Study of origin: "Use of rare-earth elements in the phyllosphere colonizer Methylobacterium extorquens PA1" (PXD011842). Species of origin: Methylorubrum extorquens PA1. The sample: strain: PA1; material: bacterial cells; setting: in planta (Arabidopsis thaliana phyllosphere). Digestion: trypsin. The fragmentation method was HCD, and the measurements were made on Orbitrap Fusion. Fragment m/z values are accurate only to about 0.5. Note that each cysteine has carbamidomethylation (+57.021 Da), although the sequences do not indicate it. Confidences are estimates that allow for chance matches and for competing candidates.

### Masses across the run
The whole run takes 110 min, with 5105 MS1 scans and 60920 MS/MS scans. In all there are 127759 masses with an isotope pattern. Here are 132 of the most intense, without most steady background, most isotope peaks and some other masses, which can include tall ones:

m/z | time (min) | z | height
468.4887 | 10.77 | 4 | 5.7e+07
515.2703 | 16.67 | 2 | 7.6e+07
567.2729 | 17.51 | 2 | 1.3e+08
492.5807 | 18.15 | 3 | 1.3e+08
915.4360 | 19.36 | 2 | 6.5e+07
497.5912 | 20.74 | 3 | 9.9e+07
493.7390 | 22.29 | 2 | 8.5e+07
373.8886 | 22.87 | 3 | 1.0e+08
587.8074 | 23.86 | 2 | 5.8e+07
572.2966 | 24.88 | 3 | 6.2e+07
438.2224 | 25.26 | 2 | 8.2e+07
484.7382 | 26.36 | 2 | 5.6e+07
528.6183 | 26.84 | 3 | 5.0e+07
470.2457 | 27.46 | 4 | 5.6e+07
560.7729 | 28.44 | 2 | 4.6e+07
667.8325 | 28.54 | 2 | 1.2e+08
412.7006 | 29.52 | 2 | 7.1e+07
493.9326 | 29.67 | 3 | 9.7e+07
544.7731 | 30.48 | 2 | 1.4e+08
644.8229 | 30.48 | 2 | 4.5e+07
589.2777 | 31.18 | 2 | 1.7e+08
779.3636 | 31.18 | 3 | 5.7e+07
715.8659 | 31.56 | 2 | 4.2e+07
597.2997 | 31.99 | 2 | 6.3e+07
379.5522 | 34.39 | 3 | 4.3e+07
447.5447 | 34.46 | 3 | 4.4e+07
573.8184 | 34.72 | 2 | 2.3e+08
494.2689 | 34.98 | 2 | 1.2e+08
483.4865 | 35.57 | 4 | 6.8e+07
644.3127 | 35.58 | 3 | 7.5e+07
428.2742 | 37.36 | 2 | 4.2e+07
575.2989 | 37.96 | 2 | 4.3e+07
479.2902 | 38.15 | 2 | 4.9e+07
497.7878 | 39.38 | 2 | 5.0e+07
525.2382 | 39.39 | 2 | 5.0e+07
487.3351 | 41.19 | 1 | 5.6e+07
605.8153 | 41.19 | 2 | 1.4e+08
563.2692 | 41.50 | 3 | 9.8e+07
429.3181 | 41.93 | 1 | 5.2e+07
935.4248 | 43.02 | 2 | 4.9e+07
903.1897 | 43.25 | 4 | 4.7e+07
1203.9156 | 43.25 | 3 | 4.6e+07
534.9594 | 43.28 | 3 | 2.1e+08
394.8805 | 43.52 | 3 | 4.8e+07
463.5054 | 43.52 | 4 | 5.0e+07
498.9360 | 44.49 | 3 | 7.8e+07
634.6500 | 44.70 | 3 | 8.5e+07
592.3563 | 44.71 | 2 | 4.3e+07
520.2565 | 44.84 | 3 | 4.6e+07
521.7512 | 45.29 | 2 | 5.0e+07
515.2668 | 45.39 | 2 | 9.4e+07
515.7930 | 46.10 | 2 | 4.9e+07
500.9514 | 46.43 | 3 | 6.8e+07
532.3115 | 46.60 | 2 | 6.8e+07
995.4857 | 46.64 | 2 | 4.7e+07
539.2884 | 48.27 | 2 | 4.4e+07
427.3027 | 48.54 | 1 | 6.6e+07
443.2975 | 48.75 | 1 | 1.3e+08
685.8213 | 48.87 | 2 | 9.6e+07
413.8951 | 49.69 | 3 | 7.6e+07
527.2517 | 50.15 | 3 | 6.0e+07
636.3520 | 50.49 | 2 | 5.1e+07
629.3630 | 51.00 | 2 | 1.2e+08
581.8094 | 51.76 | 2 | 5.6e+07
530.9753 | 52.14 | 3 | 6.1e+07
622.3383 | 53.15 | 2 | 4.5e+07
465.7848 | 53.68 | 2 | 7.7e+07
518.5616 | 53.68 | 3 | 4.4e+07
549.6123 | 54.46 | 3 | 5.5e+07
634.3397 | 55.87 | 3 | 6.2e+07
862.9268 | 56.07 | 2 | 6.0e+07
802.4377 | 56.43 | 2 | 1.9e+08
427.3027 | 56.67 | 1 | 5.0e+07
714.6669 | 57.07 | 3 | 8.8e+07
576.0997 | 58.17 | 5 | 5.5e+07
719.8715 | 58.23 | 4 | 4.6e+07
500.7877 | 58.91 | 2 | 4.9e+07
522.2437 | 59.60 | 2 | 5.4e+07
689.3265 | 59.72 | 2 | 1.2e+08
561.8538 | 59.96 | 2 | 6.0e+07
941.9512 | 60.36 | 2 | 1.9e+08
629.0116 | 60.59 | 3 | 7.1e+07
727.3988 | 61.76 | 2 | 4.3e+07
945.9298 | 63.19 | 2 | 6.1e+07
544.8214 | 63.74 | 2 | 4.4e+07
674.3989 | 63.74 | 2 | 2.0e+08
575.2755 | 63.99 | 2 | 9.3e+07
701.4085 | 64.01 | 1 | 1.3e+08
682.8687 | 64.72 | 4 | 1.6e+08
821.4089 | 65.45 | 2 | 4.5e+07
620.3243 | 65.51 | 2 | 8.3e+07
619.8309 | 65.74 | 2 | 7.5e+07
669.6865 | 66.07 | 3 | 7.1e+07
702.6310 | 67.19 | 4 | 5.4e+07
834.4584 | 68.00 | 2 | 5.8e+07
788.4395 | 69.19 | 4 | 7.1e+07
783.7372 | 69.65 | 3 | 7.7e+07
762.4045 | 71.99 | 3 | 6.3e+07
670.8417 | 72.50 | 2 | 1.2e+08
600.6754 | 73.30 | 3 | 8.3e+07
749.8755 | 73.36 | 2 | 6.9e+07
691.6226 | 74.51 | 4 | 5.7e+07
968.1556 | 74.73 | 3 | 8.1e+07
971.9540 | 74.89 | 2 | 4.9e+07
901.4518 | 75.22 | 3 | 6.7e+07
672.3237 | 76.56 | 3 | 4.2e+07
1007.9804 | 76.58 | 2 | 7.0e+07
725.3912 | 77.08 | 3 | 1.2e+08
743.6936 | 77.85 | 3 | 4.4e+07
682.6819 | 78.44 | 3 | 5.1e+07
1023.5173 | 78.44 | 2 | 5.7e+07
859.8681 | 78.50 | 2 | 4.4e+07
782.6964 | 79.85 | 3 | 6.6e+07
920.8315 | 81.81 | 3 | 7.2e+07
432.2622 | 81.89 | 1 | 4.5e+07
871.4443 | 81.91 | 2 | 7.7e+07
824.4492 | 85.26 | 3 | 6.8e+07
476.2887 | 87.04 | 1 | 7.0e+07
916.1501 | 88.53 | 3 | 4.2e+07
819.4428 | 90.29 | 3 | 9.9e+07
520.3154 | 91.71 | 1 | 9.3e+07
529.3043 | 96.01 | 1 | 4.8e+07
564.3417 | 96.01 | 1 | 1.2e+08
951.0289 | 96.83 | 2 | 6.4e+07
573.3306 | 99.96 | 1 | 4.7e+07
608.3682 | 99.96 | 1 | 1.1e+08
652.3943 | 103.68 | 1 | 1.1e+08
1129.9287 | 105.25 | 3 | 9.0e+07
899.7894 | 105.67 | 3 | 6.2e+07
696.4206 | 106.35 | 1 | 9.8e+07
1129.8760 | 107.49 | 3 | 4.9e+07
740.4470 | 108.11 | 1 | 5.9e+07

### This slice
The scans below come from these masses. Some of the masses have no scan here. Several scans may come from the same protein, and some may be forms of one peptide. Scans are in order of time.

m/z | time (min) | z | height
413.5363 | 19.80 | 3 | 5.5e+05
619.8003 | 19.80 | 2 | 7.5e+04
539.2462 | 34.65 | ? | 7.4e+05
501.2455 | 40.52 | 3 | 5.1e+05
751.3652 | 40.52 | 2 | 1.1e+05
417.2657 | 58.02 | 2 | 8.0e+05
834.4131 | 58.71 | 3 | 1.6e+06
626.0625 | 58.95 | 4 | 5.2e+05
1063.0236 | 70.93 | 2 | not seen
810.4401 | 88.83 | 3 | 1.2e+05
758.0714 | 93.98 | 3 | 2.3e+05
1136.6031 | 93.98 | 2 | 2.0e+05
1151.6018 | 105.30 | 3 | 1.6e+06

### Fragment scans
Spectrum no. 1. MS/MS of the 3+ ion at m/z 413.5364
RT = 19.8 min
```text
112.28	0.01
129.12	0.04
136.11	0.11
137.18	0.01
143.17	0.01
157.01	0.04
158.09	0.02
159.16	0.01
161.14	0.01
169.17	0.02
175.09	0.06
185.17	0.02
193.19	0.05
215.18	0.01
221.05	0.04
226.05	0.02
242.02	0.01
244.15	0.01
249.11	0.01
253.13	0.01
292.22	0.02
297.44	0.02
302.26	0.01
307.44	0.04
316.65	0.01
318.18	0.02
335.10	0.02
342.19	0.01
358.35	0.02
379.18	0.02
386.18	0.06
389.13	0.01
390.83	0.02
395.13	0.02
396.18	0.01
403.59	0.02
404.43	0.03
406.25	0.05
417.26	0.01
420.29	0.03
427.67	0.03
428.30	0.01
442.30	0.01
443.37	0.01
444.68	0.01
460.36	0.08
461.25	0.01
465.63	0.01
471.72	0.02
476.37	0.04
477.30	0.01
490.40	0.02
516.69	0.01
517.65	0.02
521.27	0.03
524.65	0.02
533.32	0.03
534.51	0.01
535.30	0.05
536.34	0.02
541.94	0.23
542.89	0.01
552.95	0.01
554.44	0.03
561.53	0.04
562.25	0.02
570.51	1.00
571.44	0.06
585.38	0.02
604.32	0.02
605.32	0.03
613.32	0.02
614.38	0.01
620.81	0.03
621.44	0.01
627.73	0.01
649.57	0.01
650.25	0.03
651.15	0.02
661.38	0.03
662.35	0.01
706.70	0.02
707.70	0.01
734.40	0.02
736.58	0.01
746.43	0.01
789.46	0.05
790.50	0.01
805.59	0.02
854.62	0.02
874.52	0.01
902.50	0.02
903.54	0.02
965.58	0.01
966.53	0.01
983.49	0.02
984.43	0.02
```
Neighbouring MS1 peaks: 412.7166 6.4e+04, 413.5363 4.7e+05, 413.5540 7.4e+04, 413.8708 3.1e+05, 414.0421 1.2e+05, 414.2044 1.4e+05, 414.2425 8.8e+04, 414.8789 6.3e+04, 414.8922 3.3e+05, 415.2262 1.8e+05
Peaks accounted for: [(129.12, "a2"), (136.11, "imm. Y"), (175.09, "y1"), (318.18, "y2-NH3"), (406.25, "y3"), (460.36, "y7++"), (535.30, "y4"), (536.34, "y4 isotope"), (541.94, "y8++"), (570.51, "y9++"), (650.25, "y5"), (651.15, "y5 isotope")]
ID: VGYIRDEACR 0.99

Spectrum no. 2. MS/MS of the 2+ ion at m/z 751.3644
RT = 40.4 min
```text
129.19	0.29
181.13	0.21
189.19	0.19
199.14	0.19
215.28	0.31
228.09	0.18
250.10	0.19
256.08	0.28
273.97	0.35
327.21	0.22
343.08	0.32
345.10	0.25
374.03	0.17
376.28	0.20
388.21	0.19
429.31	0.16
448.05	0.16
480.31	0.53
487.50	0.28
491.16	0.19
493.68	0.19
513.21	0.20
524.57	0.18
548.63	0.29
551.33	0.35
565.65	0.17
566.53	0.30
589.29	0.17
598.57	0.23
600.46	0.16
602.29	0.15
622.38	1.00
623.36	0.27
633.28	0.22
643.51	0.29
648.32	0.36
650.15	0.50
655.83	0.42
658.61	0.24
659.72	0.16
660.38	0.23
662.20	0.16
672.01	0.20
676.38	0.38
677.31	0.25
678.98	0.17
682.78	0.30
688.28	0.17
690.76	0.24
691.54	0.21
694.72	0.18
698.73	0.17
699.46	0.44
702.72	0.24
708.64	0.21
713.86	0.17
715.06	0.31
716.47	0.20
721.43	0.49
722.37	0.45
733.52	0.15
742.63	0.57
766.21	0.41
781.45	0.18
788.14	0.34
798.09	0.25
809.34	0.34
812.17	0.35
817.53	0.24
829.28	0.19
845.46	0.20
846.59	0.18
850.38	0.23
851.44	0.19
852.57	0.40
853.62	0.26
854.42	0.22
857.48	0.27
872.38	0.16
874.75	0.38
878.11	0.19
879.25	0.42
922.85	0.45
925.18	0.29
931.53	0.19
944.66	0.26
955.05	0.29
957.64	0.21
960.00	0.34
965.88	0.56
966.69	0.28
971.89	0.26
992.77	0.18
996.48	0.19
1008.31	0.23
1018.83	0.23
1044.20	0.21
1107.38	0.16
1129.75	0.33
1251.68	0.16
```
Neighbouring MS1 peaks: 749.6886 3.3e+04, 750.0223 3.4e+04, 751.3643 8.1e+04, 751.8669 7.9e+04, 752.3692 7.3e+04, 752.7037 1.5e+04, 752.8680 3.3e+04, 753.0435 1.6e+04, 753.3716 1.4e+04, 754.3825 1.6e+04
Peaks accounted for: [(189.19, "a2"), (199.14, "b2-H2O"), (256.08, "b3-H2O"), (273.97, "b3"), (343.08, "y3"), (480.31, "y4"), (551.33, "y5"), (622.38, "y6"), (623.36, "y6 isotope"), (633.28, "b6-NH3"), (643.51, "y12++"), (650.15, "b6"), (721.43, "y7"), (742.63, "precursor-H2O++"), (781.45, "b7"), (852.57, "y8"), (853.62, "y8 isotope"), (1129.75, "y10")]
ID: DTGVNYMVAAHRPA 0.99

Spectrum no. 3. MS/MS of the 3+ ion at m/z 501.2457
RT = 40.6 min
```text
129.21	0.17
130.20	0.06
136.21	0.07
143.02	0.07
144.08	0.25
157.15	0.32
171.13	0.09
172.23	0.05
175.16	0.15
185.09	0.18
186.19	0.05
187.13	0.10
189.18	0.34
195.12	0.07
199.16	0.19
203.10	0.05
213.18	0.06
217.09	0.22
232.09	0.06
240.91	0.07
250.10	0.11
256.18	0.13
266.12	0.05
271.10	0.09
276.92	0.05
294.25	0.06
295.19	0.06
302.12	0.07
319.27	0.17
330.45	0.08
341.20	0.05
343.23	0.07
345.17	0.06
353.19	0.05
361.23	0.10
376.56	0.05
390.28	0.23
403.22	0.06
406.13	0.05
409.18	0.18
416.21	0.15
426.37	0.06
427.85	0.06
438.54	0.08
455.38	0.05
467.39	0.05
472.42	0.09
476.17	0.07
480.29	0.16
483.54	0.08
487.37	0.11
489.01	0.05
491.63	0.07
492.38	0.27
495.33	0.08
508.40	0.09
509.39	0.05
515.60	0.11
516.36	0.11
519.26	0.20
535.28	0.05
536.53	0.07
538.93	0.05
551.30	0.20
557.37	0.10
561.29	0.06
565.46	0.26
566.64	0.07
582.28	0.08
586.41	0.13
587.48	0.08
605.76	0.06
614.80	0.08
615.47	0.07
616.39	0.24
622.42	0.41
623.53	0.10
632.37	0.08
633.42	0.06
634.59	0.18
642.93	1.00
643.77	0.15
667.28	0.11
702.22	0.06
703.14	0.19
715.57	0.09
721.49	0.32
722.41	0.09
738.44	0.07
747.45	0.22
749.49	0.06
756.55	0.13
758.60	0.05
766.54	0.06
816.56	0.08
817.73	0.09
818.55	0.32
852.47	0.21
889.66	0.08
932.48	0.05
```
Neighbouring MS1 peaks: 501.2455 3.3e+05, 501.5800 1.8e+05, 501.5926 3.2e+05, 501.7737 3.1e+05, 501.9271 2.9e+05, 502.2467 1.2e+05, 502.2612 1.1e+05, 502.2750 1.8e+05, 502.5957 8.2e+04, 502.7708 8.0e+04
Same neutral mass as scan 2, in a different charge state and at about the same time. The peaks in common include scan 2's y3, y4, y5, y6, y7 and y8.
Peaks accounted for: [(187.13, "y2"), (189.18, "a2"), (217.09, "b2"), (343.23, "y3"), (361.23, "y7++"), (480.29, "y4"), (487.37, "b5"), (508.40, "y9++"), (551.30, "y5"), (565.46, "y10++"), (614.80, "y11++"), (622.42, "y6"), (623.53, "y6 isotope"), (721.49, "y7"), (722.41, "y7 isotope"), (852.47, "y8")]
ID: DTGVNYMVAAHRPA 0.99

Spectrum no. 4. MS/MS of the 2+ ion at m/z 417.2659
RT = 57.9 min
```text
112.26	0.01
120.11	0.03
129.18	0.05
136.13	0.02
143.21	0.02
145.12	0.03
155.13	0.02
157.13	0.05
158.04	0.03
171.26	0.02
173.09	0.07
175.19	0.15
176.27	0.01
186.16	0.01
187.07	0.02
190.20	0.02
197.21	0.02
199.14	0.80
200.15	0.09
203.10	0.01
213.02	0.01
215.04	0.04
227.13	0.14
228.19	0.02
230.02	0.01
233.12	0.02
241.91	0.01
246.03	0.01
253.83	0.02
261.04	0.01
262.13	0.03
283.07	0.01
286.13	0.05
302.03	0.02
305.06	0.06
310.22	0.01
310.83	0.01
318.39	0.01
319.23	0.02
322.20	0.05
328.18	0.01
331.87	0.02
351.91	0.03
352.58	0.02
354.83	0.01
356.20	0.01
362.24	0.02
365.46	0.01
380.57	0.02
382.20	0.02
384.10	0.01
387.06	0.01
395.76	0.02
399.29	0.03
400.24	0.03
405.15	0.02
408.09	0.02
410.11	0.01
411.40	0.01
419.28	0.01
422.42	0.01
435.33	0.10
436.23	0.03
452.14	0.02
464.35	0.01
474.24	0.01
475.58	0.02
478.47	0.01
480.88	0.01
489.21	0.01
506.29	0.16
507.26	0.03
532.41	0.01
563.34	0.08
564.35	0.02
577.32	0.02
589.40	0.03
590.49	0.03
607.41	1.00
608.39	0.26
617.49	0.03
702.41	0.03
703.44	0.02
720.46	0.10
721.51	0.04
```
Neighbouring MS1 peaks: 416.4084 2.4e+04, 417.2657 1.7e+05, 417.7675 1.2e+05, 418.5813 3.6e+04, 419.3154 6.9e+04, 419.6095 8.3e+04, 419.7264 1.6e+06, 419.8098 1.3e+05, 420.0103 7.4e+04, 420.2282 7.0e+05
Peaks accounted for: [(120.11, "imm. F"), (157.13, "y1-H2O"), (175.19, "y1"), (199.14, "a2"), (227.13, "b2"), (322.20, "y2"), (399.29, "b4"), (435.33, "y3"), (436.23, "y3 isotope"), (506.29, "y4"), (507.26, "y4 isotope"), (589.40, "y5-H2O"), (607.41, "y5"), (608.39, "y5 isotope"), (702.41, "y6-H2O"), (720.46, "y6"), (721.51, "y6 isotope")]
ID: IITALFR 0.99

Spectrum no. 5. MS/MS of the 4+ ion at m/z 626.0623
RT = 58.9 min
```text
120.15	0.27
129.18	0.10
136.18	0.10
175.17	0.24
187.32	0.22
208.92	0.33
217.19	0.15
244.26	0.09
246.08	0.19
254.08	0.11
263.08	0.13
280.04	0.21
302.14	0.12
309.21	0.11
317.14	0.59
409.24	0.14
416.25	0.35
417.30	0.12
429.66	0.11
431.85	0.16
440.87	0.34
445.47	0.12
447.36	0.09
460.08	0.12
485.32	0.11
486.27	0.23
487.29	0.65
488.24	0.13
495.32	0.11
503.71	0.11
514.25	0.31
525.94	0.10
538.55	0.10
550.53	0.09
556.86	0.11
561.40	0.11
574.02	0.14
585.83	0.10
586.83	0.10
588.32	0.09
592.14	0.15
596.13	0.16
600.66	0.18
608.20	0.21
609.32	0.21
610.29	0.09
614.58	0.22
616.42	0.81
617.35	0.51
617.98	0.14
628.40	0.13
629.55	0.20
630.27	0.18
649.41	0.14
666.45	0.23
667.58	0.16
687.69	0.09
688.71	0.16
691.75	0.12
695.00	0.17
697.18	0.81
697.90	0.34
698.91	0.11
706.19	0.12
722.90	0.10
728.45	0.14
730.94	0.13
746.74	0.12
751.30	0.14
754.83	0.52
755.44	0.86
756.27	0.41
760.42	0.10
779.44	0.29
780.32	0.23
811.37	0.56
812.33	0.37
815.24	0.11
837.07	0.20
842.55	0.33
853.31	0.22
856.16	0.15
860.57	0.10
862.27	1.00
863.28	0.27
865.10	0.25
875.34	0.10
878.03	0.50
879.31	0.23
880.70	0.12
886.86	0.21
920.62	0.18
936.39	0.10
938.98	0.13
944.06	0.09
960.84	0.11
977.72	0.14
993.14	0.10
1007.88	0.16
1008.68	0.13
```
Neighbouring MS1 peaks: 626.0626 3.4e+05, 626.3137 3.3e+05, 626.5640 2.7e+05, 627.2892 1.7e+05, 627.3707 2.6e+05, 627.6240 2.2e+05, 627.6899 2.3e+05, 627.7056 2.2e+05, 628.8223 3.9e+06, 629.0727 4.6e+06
Peaks accounted for: [(136.18, "imm. Y"), (175.17, "y1"), (208.92, "b2 or y4++"), (246.08, "y2"), (280.04, "b3"), (317.14, "y3"), (409.24, "b4"), (416.25, "y4"), (417.30, "y4 isotope"), (440.87, "b9++"), (487.29, "y5"), (488.24, "y5 isotope"), (609.32, "b6"), (610.29, "b6 isotope"), (616.42, "y6"), (697.18, "y12++"), (754.83, "y13++"), (779.44, "b8"), (811.37, "y14++"), (862.27, "y15++"), (878.03, "b16-H2O++"), (886.86, "b16++"), (1007.88, "b18++")]
ID: AHAEAEGLTIDYRDETIEAVAAR 0.99

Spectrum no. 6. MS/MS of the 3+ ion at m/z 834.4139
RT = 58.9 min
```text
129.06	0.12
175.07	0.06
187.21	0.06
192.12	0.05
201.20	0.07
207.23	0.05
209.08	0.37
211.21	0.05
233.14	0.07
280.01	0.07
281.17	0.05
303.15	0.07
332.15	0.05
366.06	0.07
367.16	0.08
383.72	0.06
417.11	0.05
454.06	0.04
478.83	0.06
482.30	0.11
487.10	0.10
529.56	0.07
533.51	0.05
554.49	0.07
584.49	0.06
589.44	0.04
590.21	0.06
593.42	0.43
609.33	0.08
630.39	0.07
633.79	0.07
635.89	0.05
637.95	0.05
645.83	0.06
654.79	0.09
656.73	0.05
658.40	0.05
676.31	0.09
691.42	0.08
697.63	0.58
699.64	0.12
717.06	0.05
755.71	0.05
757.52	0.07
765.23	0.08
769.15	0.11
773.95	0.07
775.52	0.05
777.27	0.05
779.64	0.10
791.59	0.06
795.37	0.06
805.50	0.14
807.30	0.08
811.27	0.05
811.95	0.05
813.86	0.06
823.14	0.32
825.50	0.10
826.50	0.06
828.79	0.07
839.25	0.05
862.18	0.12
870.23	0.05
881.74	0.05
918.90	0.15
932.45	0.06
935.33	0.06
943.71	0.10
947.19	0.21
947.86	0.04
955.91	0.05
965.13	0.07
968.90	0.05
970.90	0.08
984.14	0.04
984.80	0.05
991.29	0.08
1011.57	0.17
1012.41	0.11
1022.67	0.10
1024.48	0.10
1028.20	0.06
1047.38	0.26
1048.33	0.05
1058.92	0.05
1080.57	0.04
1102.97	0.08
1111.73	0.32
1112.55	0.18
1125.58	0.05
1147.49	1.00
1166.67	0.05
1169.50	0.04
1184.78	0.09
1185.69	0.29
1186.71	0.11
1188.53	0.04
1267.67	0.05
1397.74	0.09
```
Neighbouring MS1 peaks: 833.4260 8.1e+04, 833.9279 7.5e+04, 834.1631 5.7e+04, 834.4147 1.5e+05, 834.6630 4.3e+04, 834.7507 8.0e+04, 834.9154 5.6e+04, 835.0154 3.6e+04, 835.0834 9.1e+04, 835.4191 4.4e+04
Same neutral mass as scan 5, in a different charge state and at about the same time. Shared peaks include scan 5's b3, b6, y1, y5, y12++ and y15++.
Peaks accounted for: [(175.07, "y1"), (209.08, "b2"), (280.01, "b3"), (487.10, "y5"), (609.33, "b6"), (697.63, "y12++"), (765.23, "y21+++"), (862.18, "y15++"), (918.90, "y16++"), (943.71, "b17++"), (947.19, "y17++"), (1011.57, "y18++"), (1047.38, "y19++"), (1111.73, "y20++"), (1147.49, "y21++")]
ID: AHAEAEGLTIDYRDETIEAVAAR 0.99

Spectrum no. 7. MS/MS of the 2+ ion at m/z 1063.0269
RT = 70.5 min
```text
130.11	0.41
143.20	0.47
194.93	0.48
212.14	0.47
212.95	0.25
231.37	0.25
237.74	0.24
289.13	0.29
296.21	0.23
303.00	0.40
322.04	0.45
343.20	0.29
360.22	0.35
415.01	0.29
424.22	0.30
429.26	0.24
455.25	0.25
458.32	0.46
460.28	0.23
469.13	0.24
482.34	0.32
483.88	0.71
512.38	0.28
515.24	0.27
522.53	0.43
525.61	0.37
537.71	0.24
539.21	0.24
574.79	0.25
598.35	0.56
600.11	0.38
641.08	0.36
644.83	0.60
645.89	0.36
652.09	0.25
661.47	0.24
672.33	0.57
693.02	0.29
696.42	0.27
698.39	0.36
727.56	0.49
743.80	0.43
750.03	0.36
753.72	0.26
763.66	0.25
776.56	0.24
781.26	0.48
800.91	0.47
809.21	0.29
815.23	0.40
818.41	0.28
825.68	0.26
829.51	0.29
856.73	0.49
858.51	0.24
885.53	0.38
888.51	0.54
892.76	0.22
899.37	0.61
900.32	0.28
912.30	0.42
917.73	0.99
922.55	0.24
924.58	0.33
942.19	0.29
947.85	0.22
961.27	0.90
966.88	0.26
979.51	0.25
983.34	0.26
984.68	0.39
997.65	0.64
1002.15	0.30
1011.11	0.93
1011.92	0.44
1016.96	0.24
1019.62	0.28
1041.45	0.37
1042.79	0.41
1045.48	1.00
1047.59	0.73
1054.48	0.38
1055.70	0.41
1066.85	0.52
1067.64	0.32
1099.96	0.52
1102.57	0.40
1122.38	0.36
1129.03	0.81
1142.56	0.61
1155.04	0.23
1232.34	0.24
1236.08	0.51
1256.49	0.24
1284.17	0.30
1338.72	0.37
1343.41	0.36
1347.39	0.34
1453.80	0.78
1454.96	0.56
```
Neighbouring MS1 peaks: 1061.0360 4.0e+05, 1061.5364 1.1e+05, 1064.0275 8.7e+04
Peaks accounted for: [(143.20, "a2"), (343.20, "a4"), (458.32, "b5"), (515.24, "y5"), (539.21, "b6-H2O"), (672.33, "b7"), (727.56, "y15++"), (825.68, "y17-H2O++"), (829.51, "y9"), (997.65, "y11"), (1054.48, "precursor-H2O++"), (1453.80, "y15"), (1454.96, "y15 isotope")]
ID: GLEASVDPEDDPATAAAVVAAR 0.90

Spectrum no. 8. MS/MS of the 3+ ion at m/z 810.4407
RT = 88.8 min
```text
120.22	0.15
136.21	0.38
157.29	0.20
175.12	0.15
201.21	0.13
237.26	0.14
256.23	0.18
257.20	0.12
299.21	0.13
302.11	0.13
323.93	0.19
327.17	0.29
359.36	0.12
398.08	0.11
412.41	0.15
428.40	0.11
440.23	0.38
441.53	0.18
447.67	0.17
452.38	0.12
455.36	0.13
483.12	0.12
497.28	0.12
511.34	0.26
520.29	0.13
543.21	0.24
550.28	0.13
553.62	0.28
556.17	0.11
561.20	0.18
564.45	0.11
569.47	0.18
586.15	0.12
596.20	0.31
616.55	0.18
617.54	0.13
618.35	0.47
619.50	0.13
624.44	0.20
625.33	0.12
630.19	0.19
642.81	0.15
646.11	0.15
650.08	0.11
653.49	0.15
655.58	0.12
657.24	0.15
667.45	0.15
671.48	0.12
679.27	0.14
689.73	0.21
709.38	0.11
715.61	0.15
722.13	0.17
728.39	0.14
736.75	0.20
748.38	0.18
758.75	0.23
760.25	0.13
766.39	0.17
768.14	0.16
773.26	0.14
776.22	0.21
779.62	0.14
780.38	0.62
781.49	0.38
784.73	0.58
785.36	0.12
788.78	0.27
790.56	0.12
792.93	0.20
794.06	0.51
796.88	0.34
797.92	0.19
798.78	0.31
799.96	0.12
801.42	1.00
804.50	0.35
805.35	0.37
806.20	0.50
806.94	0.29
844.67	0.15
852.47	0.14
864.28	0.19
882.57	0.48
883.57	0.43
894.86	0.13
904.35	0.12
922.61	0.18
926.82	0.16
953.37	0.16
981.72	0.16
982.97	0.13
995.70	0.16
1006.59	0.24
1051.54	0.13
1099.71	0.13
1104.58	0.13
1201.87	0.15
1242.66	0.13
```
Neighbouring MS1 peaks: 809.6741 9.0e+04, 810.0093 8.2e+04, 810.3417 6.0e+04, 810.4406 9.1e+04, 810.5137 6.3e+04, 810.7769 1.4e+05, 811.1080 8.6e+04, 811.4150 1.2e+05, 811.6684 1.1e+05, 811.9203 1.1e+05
Peaks accounted for: [(136.21, "imm. Y"), (157.29, "a2 or y1-H2O"), (175.12, "y1"), (256.23, "b3"), (327.17, "b4"), (440.23, "b5"), (561.20, "y5"), (618.35, "y6"), (619.50, "y6 isotope"), (624.44, "b7"), (689.73, "b15++ or y14++"), (804.50, "precursor-H2O+++"), (882.57, "y8"), (922.61, "b10"), (981.72, "y9"), (995.70, "y20++"), (1051.54, "b11")]
ID: ALAALLAGQIEPTAGAVTYGGTDLR 0.99

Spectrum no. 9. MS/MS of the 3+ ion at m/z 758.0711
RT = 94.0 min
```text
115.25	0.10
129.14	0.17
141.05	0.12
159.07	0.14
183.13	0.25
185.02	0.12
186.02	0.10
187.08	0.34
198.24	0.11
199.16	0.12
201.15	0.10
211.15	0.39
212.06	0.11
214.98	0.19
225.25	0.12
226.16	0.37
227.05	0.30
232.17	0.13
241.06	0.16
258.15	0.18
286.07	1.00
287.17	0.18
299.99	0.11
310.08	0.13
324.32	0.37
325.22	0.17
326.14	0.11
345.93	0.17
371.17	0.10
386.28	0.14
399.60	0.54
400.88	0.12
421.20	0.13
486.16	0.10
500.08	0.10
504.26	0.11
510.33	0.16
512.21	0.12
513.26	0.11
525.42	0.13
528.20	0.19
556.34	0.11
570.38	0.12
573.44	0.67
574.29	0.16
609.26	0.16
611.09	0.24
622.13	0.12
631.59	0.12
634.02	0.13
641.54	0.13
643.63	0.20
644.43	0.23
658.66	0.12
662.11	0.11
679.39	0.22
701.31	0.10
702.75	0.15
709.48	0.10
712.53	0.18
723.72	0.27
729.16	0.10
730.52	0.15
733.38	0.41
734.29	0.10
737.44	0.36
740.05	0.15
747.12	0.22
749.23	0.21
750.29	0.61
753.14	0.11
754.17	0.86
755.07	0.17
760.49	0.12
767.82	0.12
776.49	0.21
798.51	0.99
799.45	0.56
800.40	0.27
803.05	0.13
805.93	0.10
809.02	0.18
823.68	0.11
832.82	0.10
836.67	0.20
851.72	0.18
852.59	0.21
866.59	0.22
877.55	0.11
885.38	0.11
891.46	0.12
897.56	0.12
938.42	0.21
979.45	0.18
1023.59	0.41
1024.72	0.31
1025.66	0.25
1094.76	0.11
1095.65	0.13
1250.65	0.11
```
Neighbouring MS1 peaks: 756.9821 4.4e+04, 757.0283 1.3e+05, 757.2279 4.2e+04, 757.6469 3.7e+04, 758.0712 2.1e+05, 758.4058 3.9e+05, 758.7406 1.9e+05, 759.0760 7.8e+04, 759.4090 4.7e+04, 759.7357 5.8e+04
Peaks accounted for: [(159.07, "a2"), (187.08, "b2"), (258.15, "a3"), (286.07, "b3"), (556.34, "y5-NH3"), (573.44, "y5"), (574.29, "y5 isotope"), (644.43, "y6"), (701.31, "y7"), (798.51, "y8"), (799.45, "y8 isotope"), (832.82, "y16++"), (1023.59, "y10"), (1024.72, "y10 isotope"), (1094.76, "y11")]
ID: DAVLPILPETEAPQPGAPGPFR 0.90

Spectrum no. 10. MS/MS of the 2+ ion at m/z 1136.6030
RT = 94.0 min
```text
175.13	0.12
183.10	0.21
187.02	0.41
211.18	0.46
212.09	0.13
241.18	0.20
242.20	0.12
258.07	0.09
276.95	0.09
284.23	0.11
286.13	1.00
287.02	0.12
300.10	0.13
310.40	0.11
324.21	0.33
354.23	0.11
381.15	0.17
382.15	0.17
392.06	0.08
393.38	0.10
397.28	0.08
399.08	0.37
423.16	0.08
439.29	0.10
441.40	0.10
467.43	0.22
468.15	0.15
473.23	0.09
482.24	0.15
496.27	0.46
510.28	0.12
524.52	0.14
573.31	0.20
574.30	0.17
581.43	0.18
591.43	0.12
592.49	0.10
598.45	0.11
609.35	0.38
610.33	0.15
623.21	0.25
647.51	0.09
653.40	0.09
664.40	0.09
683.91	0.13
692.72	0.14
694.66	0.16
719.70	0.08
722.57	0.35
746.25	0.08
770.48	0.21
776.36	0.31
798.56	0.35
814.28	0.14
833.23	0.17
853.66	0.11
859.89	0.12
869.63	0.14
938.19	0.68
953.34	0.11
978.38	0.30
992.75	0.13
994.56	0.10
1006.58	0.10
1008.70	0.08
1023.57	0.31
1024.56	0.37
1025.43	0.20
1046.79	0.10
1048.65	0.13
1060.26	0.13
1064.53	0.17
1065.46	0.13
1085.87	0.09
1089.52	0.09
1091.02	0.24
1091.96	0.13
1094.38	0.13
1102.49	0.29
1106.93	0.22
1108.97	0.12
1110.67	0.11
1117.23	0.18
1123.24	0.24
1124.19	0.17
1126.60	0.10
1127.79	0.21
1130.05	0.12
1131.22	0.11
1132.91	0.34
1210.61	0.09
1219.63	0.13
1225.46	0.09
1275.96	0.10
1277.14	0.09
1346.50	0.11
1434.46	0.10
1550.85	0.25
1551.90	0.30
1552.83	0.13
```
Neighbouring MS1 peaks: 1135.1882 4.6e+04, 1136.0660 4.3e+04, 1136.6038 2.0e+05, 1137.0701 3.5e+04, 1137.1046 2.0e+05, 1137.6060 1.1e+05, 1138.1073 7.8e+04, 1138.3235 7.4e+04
Same neutral mass as scan 9, at another charge and at about the same time. Recurring here: that scan's b2, b3, y5, y8 and y10.
Peaks accounted for: [(175.13, "y1"), (187.02, "b2"), (258.07, "a3"), (286.13, "b3"), (381.15, "b4-H2O"), (399.08, "b4"), (496.27, "b5"), (573.31, "y5"), (581.43, "a6"), (591.43, "b6-H2O"), (609.35, "b6"), (610.33, "b6 isotope"), (722.57, "b7"), (776.36, "y15++"), (798.56, "y8"), (1023.57, "y10"), (1127.79, "precursor-H2O++"), (1550.85, "y15"), (1551.90, "y15 isotope")]
ID: DAVLPILPETEAPQPGAPGPFR 0.99

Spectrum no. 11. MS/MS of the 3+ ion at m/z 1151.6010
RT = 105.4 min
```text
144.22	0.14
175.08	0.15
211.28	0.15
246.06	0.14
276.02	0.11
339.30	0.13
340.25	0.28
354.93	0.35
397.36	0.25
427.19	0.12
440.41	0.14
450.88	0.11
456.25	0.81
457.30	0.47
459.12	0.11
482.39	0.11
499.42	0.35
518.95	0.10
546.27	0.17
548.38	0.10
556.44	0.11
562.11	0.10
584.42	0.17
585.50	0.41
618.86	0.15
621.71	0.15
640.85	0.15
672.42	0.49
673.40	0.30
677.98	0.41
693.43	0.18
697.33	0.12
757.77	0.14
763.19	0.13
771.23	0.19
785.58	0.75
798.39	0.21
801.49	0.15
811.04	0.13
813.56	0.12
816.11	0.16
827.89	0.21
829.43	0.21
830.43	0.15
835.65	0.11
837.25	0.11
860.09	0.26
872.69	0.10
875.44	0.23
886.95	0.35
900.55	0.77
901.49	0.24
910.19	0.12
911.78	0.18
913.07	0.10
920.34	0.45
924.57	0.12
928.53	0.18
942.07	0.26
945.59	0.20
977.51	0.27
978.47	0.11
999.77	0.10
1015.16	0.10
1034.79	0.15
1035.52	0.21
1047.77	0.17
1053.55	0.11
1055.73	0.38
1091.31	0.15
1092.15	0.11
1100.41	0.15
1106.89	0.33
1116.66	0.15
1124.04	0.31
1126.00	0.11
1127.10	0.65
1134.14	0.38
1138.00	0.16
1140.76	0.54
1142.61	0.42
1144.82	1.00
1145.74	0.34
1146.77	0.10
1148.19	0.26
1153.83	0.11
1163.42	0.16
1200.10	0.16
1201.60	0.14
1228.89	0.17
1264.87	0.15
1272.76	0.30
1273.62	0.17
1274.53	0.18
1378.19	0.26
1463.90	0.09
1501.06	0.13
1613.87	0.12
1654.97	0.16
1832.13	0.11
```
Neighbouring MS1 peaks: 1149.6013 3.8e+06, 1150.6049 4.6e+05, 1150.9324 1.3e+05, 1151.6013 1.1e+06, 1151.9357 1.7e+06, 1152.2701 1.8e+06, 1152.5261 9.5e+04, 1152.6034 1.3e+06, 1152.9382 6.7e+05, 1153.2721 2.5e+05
Peaks accounted for: [(450.88, "b8++"), (456.25, "y4"), (499.42, "b9++"), (546.27, "b4"), (585.50, "y5"), (621.71, "b11++"), (672.42, "y6"), (677.98, "b12++"), (693.43, "y14++"), (771.23, "b14++"), (785.58, "y7"), (801.49, "a7"), (829.43, "b7"), (900.55, "b8 or y18++"), (911.78, "b17-H2O++"), (920.34, "b17++"), (1034.79, "b19++"), (1055.73, "y11"), (1091.31, "b20++"), (1106.89, "y22++"), (1116.66, "a10"), (1144.82, "b10"), (1145.74, "b10 isotope"), (1228.89, "y24++"), (1272.76, "y13"), (1273.62, "y13 isotope"), (1613.87, "y16")]
ID: IFERDPAAPFPLEGLSVIDIGCGGGVLSEPLAR 0.99

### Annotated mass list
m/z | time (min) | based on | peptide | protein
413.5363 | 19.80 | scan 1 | VGYIRDEACR | ubiG
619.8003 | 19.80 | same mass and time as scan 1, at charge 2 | VGYIRDEACR | ubiG
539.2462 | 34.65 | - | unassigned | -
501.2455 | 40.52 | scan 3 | DTGVNYMVAAHRPA | ubiG
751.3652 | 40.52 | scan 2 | DTGVNYMVAAHRPA | ubiG
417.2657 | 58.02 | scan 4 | IITALFR | Methyltransferase type 11 (B7KPG4)
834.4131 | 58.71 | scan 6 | AHAEAEGLTIDYRDETIEAVAAR | ubiG
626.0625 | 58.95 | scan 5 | AHAEAEGLTIDYRDETIEAVAAR | ubiG
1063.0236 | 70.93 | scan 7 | GLEASVDPEDDPATAAAVVAAR | ABC-type multidrug transport system ATPase and permease components-like protein (B7KSL9)
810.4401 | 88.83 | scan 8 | ALAALLAGQIEPTAGAVTYGGTDLR | ABC-type multidrug transport system ATPase and permease components-like protein (B7KSL9)
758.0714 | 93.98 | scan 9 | DAVLPILPETEAPQPGAPGPFR | Methyltransferase type 11 (B7KPG4)
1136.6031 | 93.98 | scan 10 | DAVLPILPETEAPQPGAPGPFR | Methyltransferase type 11 (B7KPG4)
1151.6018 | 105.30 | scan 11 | IFERDPAAPFPLEGLSVIDIGCGGGVLSEPLAR | ubiG

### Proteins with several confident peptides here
- Scans 1, 2, 3, 5, 6 and 11: 4 peptides of Ubiquinone biosynthesis O-methyltransferase (ubiG, A0A2N9AWW0, Methylorubrum extorquens). These scans cover residues 39-81, 101-123 and 232-245 of its 245 residues.
- Scans 4, 9 and 10: 2 peptides of Methyltransferase type 11 (Mchl_1159, B7KPG4, Methylorubrum extorquens). These scans cover residues 169-190 and 255-261 of its 282 residues.
- Scans 7 and 8: 2 peptides of ABC-type multidrug transport system ATPase and permease components-like protein (Mchl_4922, B7KSL9, Methylorubrum extorquens). These scans cover residues 411-435 and 498-519 of its 867 residues.